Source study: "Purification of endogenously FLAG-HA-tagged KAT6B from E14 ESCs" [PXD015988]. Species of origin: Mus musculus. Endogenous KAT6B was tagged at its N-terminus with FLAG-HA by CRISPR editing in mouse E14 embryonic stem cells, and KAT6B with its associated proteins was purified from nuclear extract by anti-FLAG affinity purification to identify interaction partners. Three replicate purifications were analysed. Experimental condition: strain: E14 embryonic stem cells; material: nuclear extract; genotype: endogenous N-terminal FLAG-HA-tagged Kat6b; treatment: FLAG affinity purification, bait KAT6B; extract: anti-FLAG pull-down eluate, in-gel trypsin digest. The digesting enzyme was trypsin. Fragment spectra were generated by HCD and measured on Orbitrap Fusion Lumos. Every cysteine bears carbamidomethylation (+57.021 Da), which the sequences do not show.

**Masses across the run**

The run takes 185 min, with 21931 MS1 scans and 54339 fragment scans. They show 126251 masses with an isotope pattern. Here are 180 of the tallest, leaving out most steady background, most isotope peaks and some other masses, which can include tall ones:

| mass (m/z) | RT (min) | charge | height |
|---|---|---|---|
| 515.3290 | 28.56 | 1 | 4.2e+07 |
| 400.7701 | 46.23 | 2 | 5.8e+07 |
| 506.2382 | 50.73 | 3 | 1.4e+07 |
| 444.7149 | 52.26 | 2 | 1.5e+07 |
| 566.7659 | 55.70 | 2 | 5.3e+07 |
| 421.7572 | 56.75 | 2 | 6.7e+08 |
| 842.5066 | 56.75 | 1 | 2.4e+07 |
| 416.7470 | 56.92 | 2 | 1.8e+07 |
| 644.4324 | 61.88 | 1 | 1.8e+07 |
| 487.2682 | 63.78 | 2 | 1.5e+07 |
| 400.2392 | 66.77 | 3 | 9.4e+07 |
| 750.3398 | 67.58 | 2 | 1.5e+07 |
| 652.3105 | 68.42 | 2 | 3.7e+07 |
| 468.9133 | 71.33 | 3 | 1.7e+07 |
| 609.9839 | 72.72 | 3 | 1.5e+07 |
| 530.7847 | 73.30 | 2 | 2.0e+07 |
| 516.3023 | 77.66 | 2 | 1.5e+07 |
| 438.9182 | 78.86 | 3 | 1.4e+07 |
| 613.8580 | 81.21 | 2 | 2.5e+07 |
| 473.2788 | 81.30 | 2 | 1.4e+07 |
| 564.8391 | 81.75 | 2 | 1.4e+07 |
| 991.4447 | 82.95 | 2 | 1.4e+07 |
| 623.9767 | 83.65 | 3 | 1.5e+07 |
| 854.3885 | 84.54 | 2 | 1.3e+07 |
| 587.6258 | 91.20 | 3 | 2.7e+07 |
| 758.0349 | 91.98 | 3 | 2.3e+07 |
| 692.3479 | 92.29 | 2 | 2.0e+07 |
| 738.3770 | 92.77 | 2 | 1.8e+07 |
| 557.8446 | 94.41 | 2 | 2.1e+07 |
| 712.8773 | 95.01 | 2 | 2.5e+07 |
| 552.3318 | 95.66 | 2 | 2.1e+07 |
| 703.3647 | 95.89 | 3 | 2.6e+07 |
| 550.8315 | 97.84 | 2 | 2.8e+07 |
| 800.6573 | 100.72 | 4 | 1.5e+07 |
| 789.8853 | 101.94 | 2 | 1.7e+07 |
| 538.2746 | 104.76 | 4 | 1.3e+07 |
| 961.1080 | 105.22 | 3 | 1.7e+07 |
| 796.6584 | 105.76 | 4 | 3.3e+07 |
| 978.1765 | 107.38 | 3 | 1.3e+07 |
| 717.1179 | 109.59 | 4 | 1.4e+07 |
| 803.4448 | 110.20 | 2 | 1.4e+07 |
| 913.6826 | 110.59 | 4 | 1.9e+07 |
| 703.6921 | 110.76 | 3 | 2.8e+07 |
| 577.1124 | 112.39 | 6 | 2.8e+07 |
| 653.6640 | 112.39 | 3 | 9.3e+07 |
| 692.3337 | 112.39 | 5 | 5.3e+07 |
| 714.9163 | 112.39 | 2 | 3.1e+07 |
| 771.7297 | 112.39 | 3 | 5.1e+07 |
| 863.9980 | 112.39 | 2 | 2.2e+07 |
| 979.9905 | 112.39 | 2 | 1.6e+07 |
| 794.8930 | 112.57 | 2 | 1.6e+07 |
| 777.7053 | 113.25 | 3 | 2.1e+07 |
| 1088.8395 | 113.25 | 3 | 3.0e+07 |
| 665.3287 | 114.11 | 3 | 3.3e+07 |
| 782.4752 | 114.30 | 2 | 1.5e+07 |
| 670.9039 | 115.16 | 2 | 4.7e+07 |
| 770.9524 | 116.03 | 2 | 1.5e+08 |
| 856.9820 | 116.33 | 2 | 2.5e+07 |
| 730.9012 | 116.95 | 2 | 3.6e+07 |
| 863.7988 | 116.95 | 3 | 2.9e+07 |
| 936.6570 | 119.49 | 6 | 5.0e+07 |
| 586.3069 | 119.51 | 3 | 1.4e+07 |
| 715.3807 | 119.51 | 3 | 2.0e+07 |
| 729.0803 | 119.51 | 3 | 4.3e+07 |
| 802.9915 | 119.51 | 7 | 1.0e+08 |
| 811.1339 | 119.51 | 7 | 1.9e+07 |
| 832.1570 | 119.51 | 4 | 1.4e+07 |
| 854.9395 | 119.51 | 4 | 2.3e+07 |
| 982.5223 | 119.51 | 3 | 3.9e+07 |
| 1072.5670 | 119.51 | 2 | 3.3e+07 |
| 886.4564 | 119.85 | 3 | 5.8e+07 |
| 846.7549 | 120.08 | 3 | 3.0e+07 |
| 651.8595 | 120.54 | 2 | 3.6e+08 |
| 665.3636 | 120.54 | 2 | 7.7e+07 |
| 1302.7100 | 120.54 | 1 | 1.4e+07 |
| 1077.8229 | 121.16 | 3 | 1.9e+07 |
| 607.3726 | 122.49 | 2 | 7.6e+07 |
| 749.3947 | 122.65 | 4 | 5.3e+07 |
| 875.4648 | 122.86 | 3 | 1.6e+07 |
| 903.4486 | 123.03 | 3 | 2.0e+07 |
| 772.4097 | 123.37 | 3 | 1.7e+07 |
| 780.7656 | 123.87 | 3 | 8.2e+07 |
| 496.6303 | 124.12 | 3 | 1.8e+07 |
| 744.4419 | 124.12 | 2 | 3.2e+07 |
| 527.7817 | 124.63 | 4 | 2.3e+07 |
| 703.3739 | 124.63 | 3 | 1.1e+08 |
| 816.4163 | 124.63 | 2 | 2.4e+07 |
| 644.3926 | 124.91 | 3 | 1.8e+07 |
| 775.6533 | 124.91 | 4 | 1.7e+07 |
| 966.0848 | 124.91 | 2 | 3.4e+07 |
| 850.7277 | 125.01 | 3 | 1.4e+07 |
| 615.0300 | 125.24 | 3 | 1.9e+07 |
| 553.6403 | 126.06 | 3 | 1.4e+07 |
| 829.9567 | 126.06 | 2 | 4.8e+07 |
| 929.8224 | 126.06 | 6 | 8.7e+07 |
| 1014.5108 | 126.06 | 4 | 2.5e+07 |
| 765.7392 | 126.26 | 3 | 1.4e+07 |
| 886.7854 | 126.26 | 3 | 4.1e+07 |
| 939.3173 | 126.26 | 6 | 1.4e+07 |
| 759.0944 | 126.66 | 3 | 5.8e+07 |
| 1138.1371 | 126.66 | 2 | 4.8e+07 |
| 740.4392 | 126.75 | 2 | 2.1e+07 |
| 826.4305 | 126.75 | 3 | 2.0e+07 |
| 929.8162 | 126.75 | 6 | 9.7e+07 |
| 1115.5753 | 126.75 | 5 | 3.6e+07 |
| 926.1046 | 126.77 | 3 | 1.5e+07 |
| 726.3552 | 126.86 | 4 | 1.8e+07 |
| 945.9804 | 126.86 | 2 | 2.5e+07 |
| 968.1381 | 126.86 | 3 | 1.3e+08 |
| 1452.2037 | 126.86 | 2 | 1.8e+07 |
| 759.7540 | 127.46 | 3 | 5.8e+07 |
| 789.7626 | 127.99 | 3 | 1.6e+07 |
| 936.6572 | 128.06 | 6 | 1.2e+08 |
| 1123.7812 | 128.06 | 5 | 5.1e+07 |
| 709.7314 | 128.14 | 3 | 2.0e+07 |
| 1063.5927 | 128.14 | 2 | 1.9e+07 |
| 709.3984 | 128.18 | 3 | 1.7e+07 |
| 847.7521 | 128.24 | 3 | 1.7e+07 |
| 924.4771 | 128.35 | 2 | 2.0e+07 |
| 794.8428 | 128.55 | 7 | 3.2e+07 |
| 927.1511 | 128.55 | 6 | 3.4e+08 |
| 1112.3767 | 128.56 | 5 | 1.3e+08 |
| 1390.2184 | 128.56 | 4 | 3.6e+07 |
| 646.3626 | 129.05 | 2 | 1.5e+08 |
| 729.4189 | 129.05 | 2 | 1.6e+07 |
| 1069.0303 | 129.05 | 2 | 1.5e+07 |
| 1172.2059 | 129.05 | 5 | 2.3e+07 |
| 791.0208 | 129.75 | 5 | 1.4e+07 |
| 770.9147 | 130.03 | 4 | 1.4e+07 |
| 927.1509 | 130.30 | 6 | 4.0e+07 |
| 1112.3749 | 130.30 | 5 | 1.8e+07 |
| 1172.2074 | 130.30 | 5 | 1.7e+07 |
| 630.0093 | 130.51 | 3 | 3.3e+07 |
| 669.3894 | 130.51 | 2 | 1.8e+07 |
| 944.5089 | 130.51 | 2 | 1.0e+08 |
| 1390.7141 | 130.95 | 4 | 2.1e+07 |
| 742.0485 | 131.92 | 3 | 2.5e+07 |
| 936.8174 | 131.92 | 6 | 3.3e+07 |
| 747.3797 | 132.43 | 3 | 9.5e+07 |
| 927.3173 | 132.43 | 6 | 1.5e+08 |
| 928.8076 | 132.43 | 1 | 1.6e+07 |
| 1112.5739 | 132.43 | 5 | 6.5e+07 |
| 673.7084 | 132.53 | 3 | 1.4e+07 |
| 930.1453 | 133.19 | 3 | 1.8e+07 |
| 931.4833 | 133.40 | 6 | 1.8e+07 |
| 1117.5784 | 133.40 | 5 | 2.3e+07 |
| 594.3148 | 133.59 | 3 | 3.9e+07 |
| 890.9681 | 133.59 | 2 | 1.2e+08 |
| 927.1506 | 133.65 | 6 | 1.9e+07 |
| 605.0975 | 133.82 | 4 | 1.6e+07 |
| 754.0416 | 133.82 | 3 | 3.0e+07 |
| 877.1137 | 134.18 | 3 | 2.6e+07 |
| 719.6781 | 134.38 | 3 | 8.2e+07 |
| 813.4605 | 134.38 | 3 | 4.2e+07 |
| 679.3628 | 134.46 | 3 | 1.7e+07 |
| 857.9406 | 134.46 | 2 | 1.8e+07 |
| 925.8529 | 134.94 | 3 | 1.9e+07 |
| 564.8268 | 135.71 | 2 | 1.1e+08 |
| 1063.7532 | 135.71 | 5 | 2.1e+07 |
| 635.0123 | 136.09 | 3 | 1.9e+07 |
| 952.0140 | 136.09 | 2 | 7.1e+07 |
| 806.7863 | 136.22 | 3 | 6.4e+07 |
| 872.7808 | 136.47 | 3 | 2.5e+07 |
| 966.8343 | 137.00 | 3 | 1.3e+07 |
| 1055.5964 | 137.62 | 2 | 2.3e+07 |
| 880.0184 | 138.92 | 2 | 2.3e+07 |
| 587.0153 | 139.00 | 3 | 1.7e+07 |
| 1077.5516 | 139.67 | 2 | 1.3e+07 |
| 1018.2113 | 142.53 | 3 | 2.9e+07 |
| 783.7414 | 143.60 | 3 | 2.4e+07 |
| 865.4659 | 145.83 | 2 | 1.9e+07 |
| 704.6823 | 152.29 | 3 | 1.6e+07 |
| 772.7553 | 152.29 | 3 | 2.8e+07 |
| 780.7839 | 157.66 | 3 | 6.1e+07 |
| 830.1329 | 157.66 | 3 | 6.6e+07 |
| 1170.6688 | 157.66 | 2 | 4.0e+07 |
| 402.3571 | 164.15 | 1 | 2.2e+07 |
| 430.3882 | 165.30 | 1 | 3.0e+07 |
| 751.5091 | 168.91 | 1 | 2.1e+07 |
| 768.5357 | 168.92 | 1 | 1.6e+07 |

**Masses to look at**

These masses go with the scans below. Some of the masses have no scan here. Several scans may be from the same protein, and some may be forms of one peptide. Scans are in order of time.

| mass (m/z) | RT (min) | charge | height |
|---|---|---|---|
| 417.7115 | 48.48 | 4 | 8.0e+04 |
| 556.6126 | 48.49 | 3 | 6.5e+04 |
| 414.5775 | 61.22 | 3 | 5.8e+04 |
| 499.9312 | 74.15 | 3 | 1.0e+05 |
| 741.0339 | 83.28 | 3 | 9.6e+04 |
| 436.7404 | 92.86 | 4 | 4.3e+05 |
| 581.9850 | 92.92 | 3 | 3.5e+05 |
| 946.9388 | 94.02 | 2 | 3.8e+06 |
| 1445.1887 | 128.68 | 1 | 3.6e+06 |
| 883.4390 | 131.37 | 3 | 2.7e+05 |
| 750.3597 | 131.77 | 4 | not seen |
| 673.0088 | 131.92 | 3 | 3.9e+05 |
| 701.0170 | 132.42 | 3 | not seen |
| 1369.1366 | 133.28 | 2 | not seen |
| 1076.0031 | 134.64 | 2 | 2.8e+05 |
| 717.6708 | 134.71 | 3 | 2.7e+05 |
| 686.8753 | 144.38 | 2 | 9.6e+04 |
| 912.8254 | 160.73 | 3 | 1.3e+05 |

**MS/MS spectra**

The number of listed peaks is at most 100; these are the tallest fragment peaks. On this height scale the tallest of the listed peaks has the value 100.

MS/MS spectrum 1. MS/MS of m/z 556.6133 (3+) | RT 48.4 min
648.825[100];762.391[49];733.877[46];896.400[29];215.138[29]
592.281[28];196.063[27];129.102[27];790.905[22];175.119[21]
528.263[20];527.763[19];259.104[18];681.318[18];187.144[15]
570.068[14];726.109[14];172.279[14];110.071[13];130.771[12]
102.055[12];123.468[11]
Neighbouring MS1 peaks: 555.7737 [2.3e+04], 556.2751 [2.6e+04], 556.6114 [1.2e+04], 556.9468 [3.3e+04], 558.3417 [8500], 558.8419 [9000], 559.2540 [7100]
Possible peptides:
  SGGGILEERPLSHCR, probability 0.99
Assigned peaks: y10^2 = 648.825, y13^2 = 762.391, y12^2 = 733.877, y9^2 = 592.281, y14^2 = 790.905, y1 = 175.119, y8^2 M+1 = 528.263, y8^2 = 527.763, b4 = 259.104, immonium H = 110.071, immonium E = 102.055

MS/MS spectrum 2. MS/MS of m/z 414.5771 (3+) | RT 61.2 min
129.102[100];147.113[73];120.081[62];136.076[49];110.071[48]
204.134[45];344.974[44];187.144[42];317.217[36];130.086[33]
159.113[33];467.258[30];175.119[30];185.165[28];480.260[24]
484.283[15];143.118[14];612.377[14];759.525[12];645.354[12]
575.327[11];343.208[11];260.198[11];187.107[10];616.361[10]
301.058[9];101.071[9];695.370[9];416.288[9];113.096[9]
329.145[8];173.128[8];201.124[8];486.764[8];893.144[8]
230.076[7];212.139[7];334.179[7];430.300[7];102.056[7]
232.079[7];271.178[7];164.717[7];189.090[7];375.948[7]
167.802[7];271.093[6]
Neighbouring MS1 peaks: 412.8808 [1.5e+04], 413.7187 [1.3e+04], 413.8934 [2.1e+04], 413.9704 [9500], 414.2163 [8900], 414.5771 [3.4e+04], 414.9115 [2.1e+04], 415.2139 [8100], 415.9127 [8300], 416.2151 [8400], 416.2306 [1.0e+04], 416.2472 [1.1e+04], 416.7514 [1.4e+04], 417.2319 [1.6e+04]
Possible peptides:
  KLQNLNDVLGK, probability 0.99
Assigned peaks: y1-H2O = 129.102, y1 = 147.113, y2 = 204.134, y3 = 317.217, y1-NH3 = 130.086, y3^2 = 159.113, b4-NH3 = 467.258, b4 = 484.283, y6 = 645.354, y2-NH3 = 187.107, immonium Q = 101.071, y4 = 416.288, int NDV = 329.145

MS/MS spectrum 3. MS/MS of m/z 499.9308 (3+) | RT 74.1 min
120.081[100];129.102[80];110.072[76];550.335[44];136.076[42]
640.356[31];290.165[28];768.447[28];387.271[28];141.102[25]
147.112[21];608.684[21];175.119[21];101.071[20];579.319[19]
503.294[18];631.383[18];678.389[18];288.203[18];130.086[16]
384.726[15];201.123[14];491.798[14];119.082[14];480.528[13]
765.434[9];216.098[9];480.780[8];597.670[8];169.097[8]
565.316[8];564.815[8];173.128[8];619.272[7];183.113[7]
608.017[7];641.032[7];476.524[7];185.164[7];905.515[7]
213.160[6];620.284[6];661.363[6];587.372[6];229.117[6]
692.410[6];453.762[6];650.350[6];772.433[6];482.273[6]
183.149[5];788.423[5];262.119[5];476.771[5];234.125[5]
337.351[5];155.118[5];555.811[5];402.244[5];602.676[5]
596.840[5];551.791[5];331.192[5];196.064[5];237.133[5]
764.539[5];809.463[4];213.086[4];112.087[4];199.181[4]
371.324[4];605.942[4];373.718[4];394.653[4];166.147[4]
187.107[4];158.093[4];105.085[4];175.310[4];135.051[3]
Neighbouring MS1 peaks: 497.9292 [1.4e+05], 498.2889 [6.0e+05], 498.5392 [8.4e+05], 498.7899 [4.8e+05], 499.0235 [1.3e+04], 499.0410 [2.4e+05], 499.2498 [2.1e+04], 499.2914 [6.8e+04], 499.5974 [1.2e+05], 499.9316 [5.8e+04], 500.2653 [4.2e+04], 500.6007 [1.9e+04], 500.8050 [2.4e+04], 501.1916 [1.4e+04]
Possible peptides:
  LKDM(ox)DLSQYVIR as its M+1 isotope, probability 0.99
Assigned peaks: y4 = 550.335, immonium Y = 136.076, y3 = 387.271, y1 = 175.119, immonium Q = 101.071, y5 = 678.389, y2 = 288.203, b5 = 619.272, y5-NH3 = 661.363, immonium R-NH3 = 112.087, y1-NH3 = 158.093

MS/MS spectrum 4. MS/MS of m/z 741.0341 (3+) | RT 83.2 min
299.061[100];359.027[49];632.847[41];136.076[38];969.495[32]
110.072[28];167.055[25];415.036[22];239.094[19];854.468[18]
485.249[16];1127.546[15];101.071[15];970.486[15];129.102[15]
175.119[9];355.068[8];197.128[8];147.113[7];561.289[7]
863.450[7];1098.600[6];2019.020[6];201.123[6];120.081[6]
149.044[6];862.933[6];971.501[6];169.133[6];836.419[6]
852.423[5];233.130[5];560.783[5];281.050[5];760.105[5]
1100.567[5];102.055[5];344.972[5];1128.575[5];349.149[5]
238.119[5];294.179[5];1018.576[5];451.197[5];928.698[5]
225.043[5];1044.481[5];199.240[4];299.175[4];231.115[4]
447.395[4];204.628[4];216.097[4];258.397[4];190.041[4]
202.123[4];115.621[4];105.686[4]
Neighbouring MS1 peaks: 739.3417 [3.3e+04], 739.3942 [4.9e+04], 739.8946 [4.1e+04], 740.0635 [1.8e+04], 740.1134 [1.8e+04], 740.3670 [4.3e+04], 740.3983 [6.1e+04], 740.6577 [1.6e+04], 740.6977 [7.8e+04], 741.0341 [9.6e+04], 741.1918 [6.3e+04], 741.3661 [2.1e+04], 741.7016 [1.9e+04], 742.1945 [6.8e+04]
Possible peptides:
  GAYGFPVTTQASAPASMGHLTR as its M+1 isotope, probability 0.60
  another sequence or form, probability 0.40
Assigned peaks: immonium Y = 136.076, y9 = 969.495, immonium H = 110.072, y9^2 = 485.249, y11 = 1127.546, a2 = 101.071, y1 = 175.119, immonium F = 120.081, y17^2 = 862.933, b4 = 349.149

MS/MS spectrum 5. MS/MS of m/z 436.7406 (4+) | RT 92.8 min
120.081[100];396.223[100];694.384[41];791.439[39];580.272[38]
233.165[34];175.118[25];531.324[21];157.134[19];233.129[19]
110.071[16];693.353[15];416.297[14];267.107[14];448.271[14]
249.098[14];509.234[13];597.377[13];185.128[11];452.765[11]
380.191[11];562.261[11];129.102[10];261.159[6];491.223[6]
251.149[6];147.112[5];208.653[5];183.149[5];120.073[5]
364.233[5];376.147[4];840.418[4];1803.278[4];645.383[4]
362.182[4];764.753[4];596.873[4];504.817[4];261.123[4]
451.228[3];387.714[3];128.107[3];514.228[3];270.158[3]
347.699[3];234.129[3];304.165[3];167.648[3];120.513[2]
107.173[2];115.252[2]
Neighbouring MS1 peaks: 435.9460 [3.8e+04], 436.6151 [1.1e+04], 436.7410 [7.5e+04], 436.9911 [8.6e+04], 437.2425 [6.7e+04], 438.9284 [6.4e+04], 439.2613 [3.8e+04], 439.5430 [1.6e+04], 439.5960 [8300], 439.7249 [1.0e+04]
Possible peptides:
  EHLEALFLPYDLKR, probability 0.99
Assigned peaks: immonium F = 120.081, y6^2 = 396.223, y5 = 694.384, y6 = 791.439, b5 = 580.272, int LF-CO = 233.165, y1 = 175.118, y4 = 531.324, int AL-CO = 157.134, int PY-CO = 233.129, immonium H = 110.071, b6 = 693.353, y3 = 416.297, b2 = 267.107, b2-H2O = 249.098, b4 = 509.234, int AL = 185.128, y7^2 = 452.765, b3 = 380.191, b5-H2O = 562.261, int LF = 261.159, b4-H2O = 491.223, int HL = 251.149, y3^2 = 208.653, int PYD = 376.147, b7 = 840.418, b3-H2O = 362.182, int PY = 261.123, int HLEA = 451.228, y6-NH3^2 = 387.714, y5^2 = 347.699

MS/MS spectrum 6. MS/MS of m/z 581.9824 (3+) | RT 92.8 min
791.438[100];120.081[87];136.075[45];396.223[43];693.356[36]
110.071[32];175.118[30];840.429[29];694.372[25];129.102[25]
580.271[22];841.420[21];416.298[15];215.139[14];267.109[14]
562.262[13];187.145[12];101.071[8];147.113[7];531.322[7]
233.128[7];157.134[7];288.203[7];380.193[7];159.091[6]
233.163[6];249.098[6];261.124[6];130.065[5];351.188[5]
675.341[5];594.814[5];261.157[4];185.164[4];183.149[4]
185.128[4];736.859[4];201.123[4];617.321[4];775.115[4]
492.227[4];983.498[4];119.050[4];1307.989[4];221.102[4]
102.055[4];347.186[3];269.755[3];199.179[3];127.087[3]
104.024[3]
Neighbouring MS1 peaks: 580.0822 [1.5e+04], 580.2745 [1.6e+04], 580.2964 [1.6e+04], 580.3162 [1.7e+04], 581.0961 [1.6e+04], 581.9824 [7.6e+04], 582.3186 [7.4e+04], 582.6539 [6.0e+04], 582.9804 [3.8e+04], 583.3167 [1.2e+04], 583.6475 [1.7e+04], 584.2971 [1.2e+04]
Same neutral mass as scan 5, at another charge and at about the same time. Recurring here: that scan's b5, b6, b7, y1, y3, y4, y6 and y6^2.
Possible peptides:
  EHLEALFLPYDLKR, probability 0.99
Assigned peaks: y6 = 791.438, immonium F = 120.081, immonium Y = 136.075, y6^2 = 396.223, b6 = 693.356, immonium H = 110.071, y1 = 175.118, b7 = 840.429, b5 = 580.271, y3 = 416.298, b2 = 267.109, b5-H2O = 562.262, y4 = 531.322, int PY-CO = 233.128, int AL-CO = 157.134, b3 = 380.193, b2-H2O = 249.098, int PY = 261.124, b6-H2O = 675.341, int AL = 185.128, a1 = 102.055, b6^2 = 347.186

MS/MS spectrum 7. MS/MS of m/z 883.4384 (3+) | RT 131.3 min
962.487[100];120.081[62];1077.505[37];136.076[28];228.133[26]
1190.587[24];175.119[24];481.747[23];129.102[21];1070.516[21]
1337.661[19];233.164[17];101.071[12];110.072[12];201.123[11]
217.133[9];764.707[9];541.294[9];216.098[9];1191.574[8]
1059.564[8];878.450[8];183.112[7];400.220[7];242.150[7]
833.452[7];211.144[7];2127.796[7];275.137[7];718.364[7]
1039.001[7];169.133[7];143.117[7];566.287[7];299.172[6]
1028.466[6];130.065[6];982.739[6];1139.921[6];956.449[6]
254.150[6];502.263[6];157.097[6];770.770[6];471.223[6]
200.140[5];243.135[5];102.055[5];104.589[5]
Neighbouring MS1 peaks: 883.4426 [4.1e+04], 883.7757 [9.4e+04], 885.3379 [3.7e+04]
Possible peptides:
  VGAAELTADQNLQFIDPFCQIAAR, probability 0.99
Assigned peaks: y8 = 962.487, immonium F = 120.081, y9 = 1077.505, b3 = 228.133, y10 = 1190.587, y1 = 175.119, y8^2 = 481.747, a2 = 129.102, b11 = 1070.516, y11 = 1337.661, immonium Q = 101.071, b6 = 541.294, int LQ = 242.150, y6 = 718.364, b4 = 299.172, b10 = 956.449, b2 = 157.097, a3 = 200.140, int EL = 243.135, immonium E = 102.055

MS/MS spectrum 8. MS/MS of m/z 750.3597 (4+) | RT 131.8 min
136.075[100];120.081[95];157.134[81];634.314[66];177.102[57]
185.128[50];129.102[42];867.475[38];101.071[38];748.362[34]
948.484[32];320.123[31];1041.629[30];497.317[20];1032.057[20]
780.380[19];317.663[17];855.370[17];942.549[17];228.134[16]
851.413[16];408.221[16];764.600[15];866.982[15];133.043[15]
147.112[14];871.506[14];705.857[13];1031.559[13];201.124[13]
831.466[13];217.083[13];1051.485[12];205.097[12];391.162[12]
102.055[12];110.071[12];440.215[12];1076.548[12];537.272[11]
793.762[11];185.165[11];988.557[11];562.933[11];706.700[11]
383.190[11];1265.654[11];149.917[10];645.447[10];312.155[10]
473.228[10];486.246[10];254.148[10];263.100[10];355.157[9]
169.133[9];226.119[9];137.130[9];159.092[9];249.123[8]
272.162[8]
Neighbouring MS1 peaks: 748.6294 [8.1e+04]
Possible peptides:
  GFDALQYQEHLDYEIVQSLNPEFNK as its M+1 isotope, probability 0.85
  another sequence or form, probability 0.15
Assigned peaks: immonium Y = 136.075, immonium F = 120.081, int AL-CO = 157.134, y5 = 634.314, a2 = 177.102, int AL = 185.128, y1-H2O = 129.102, immonium Q = 101.071, y6 = 748.362, y8 = 948.484, b3 = 320.123, y5^2 = 317.663, b14^2 = 855.370, int VQ = 228.134, y3 = 408.221, y1 = 147.112, int SL = 201.124, b2 = 205.097, b4 = 391.162, immonium E = 102.055, immonium H = 110.071, y9 = 1076.548, y4 = 537.272, int FD = 263.100

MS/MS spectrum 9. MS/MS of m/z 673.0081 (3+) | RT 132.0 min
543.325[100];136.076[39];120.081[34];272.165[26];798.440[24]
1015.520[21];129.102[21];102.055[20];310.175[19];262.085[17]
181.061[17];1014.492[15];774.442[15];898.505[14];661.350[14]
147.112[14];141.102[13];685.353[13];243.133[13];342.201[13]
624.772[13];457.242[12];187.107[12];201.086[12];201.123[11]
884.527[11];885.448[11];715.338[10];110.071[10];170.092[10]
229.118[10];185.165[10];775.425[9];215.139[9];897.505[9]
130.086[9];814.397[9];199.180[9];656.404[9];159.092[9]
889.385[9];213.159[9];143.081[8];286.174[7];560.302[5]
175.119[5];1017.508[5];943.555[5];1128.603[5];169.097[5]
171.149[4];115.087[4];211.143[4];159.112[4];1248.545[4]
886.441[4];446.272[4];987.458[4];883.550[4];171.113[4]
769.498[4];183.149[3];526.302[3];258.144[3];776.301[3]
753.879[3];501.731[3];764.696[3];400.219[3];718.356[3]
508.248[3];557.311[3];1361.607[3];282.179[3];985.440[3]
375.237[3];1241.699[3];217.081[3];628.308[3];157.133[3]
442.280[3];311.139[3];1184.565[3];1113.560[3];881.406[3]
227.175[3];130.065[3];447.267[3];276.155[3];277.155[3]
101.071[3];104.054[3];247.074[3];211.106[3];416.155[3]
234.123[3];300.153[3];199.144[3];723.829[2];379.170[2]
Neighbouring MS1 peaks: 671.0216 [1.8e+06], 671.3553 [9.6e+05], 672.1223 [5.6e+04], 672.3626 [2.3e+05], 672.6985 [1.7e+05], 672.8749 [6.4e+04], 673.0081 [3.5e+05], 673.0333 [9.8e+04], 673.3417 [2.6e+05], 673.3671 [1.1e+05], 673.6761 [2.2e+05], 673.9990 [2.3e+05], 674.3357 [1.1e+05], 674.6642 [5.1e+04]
Possible peptides:
  NM(ox)VDYHLIMDLIPAISR, probability 0.90
Assigned peaks: y5 = 543.325, immonium Y = 136.076, y5^2 = 272.165, b2 = 262.085, int DLI = 342.201, b10^2 = 624.772, y8 = 884.527, immonium H = 110.071, y6 = 656.404, b7 = 889.385, y1 = 175.119, b10 = 1248.545, y4 = 446.272, y7 = 769.498, y5-NH3 = 526.302, b6 = 776.301, b8^2 = 501.731, b11 = 1361.607, int IPA = 282.179, b8-NH3 = 985.440, y3 = 375.237, immonium M = 104.054, int DYH = 416.155

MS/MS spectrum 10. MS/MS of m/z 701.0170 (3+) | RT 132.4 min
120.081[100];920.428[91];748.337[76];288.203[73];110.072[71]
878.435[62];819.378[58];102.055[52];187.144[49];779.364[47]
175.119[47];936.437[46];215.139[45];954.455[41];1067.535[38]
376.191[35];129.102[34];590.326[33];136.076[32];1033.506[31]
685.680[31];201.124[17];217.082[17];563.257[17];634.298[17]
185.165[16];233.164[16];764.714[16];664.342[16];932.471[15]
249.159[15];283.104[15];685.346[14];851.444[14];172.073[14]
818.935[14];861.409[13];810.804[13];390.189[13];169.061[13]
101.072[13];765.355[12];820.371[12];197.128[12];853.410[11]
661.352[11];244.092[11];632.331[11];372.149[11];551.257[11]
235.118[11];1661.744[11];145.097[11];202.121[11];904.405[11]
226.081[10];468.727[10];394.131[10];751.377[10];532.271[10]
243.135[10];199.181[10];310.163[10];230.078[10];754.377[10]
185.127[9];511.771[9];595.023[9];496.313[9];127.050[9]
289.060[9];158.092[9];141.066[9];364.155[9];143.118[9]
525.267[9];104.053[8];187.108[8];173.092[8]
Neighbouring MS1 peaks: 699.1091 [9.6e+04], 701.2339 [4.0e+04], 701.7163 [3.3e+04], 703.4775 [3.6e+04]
Possible peptides:
  TDFKDFVTLLTANACDIR as its M+1 isotope, probability 0.99
Assigned peaks: immonium F = 120.081, y8 = 920.428, y6 = 748.337, y2 = 288.203, y7 = 819.378, int TL-CO = 187.144, y1 = 175.119, b8-H2O = 936.437, int TL = 215.139, b8 = 954.455, b9 = 1067.535, y9 = 1033.506, int VT = 201.124, b2 = 217.082, y4 = 563.257, y5 = 634.298, int TL-H2O = 197.128, b7 = 853.410, b11-H2O^2 = 632.331, int TA-CO = 145.097, y3^2 = 202.121, b8-H2O^2 = 468.727, y1-NH3 = 158.092, b3 = 364.155, b9-H2O^2 = 525.267, int TA = 173.092

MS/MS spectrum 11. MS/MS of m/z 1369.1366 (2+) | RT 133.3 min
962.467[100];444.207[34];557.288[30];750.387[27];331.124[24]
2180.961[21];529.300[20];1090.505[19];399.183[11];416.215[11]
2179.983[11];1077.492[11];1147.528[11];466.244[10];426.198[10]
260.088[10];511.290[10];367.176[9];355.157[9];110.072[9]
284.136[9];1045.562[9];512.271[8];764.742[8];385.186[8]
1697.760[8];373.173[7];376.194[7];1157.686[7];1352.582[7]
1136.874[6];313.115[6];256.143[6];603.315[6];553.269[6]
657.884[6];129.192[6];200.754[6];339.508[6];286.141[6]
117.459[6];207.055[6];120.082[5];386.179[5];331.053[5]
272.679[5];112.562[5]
Possible peptides:
  ASGDLIPWTVSEQFQ(deam)DPDFGGLSGGR, probability 0.45
  ASGDLIPWTVSEQ(deam)FQDPDFGGLSGGR, probability 0.30
  ASGDLIPWTVSEQFQDPDFGGLSGGR as its M+1 isotope, probability 0.10
  another sequence or form, probability 0.15
Assigned peaks for the leading candidate: y10 = 962.467, b5 = 444.207, b6 = 557.288, y8 = 750.387, b4 = 331.124, y20 = 2180.961, a6 = 529.300, a5 = 416.215, y11 = 1077.492, y21^2 = 1147.528, b5-H2O = 426.198, int SGD = 260.088, int PWT-H2O = 367.176, int PW = 284.136, int PWT = 385.186, int SGDL = 373.173, y4 = 376.194, b4-H2O = 313.115, int PW-CO = 256.143, y7 = 603.315, int GDL = 286.141, immonium F = 120.082

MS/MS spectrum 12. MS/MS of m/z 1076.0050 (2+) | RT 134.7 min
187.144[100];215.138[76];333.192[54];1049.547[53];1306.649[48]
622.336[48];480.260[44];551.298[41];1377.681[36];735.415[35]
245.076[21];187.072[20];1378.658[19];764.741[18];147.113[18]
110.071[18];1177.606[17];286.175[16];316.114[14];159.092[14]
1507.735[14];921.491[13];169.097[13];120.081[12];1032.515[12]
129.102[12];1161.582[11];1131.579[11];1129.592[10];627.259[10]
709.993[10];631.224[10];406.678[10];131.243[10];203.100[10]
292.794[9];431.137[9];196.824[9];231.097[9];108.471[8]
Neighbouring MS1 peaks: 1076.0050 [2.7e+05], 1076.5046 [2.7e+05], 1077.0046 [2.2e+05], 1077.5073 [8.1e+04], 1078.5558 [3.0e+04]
Possible peptides:
  TLADEDEAEQGAWLAAFWK, probability 0.99
Assigned peaks: a2 = 187.144, b2 = 215.138, y2 = 333.192, y9 = 1049.547, y11 = 1306.649, y5 = 622.336, y3 = 480.260, y4 = 551.298, y12 = 1377.681, y6 = 735.415, int DE = 245.076, int AD = 187.072, y1 = 147.113, y10 = 1177.606, b3 = 286.175, int ADE = 316.114, immonium W = 159.092, y7 = 921.491, immonium F = 120.081, y9-NH3 = 1032.515, y1-H2O = 129.102, b6-H2O = 627.259, int ADED = 431.137

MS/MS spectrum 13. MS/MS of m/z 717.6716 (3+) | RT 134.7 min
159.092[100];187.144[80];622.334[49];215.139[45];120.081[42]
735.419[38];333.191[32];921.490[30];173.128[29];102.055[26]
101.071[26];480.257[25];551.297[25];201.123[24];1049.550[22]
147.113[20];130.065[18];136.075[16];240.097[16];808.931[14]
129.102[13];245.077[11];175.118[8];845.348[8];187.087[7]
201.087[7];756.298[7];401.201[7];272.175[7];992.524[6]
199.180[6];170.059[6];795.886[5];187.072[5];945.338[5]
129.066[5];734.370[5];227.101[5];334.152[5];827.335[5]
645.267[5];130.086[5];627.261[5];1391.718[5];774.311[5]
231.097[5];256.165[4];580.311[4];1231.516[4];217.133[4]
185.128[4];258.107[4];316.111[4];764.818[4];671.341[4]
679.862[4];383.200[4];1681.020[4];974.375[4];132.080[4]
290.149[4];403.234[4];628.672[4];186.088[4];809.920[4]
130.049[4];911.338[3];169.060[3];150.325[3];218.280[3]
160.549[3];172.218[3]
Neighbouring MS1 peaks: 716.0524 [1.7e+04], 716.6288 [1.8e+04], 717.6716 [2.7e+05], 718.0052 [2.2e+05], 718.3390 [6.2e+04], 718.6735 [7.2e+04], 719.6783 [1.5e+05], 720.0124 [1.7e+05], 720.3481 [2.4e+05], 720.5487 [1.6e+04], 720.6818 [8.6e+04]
Same neutral mass as scan 12, in a different charge state and at about the same time. The peaks in common include that scan's y1, y2, y3, y4, y5, y6, y7 and y9.
Possible peptides:
  TLADEDEAEQGAWLAAFWK, probability 0.99
Assigned peaks: immonium W = 159.092, a2 = 187.144, y5 = 622.334, b2 = 215.139, immonium F = 120.081, y6 = 735.419, y2 = 333.191, y7 = 921.490, immonium E = 102.055, immonium Q = 101.071, y3 = 480.257, y4 = 551.297, y9 = 1049.550, y1 = 147.113, int EQ-H2O = 240.097, y1-H2O = 129.102, int DE = 245.077, b8 = 845.348, int EA = 201.087, b7-H2O = 756.298, b4 = 401.201, y8 = 992.524, int AD = 187.072, int GA = 129.066, int FW = 334.152, b8-H2O = 827.335, b6 = 645.267, y1-NH3 = 130.086, b6-H2O = 627.261, b7 = 774.311, int LAA = 256.165, int LA = 185.128, int EQ = 258.107, int ADE = 316.111, int AAF = 290.149, int LAAF = 403.234, int QG = 186.088

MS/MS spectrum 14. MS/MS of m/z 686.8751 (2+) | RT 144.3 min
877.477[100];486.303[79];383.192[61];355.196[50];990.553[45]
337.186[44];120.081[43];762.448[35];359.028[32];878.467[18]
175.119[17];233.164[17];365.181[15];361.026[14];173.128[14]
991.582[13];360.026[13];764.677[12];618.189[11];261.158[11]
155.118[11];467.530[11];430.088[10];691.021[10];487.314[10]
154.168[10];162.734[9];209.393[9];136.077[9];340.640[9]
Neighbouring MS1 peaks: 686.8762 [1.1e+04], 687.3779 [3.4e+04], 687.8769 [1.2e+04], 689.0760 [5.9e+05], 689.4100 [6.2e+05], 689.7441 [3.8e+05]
Possible peptides:
  (pyro)-QASIIDYLPTLR, probability 0.90
Assigned peaks: y7 = 877.477, y4 = 486.303, b4 = 383.192, a4 = 355.196, y8 = 990.553, y6 = 762.448, y1 = 175.119, b4-H2O = 365.181, immonium Y = 136.077

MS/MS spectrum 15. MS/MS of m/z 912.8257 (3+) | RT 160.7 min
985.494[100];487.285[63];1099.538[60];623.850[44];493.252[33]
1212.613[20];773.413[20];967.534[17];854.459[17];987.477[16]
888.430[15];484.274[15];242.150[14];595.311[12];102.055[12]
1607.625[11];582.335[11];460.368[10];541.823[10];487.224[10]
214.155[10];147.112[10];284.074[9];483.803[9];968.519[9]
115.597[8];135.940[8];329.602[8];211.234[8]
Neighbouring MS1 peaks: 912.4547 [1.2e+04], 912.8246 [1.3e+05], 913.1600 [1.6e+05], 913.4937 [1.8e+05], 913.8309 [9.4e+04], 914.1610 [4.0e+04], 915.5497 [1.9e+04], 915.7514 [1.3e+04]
Possible peptides:
  QIEQLLELLTTEILNPDSQAPSGVK, probability 0.90
Assigned peaks: y10 = 985.494, y5 = 487.285, y11 = 1099.538, y10^2 = 493.252, y12 = 1212.613, y8 = 773.413, b8 = 967.534, b7 = 854.459, y9 = 888.430, int IEQL = 484.274, b2 = 242.150, b5-NH3 = 595.311, immonium E = 102.055, a2 = 214.155, y1 = 147.112

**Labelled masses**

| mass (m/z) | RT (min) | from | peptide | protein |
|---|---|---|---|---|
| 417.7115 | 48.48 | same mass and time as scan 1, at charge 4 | SGGGILEERPLSHCR | Atad5 |
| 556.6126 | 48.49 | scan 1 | SGGGILEERPLSHCR | Atad5 |
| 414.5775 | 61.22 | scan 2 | KLQNLNDVLGK | Atad5 |
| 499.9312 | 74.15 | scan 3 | LKDM(ox)DLSQYVIR as its M+1 isotope | Nat10 |
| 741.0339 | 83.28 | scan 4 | GAYGFPVTTQASAPASMGHLTR as its M+1 isotope (uncertain) | Atad5, if the peptide is right |
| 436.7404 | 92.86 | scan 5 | EHLEALFLPYDLKR | Nat10 |
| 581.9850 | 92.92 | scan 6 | EHLEALFLPYDLKR | Nat10 |
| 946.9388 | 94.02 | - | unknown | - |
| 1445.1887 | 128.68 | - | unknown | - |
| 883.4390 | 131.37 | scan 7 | VGAAELTADQNLQFIDPFCQIAAR | Rrp1 |
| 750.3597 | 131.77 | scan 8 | GFDALQYQEHLDYEIVQSLNPEFNK as its M+1 isotope | Nat10 |
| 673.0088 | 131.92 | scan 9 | NM(ox)VDYHLIMDLIPAISR | Nat10 |
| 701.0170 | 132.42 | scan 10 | TDFKDFVTLLTANACDIR as its M+1 isotope | Atad5 |
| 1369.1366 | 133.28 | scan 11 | ASGDLIPWTVSEQFQ(deam)DPDFGGLSGGR (modification uncertain) | Nat10 |
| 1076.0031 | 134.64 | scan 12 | TLADEDEAEQGAWLAAFWK | Nat10 |
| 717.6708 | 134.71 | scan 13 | TLADEDEAEQGAWLAAFWK | Nat10 |
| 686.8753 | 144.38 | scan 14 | (pyro)-QASIIDYLPTLR | Atad5 |
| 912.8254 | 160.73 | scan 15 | QIEQLLELLTTEILNPDSQAPSGVK | Rrp1 |

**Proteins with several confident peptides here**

- Scans 1, 2, 10 and 14: 4 peptides of ATPase family AAA domain-containing protein 5 (Atad5, Q4QY64). These scans cover residues 753-763, 1365-1382, 1394-1408 and 1773-1784 of its 1826 residues. Scan 4 may belong here too.
- Scans 3, 5, 6, 8, 9, 11, 12 and 13: 6 peptides of RNA cytidine acetyltransferase (Nat10, Q8K224). These scans cover residues 329-353, 600-625, 751-769, 811-824, 831-847 and 955-966 of its 1024 residues.
- Scans 7 and 15: 2 peptides of Ribosomal RNA processing protein 1 homolog A (Rrp1, P56183). These scans cover residues 142-166 and 180-203 of its 494 residues.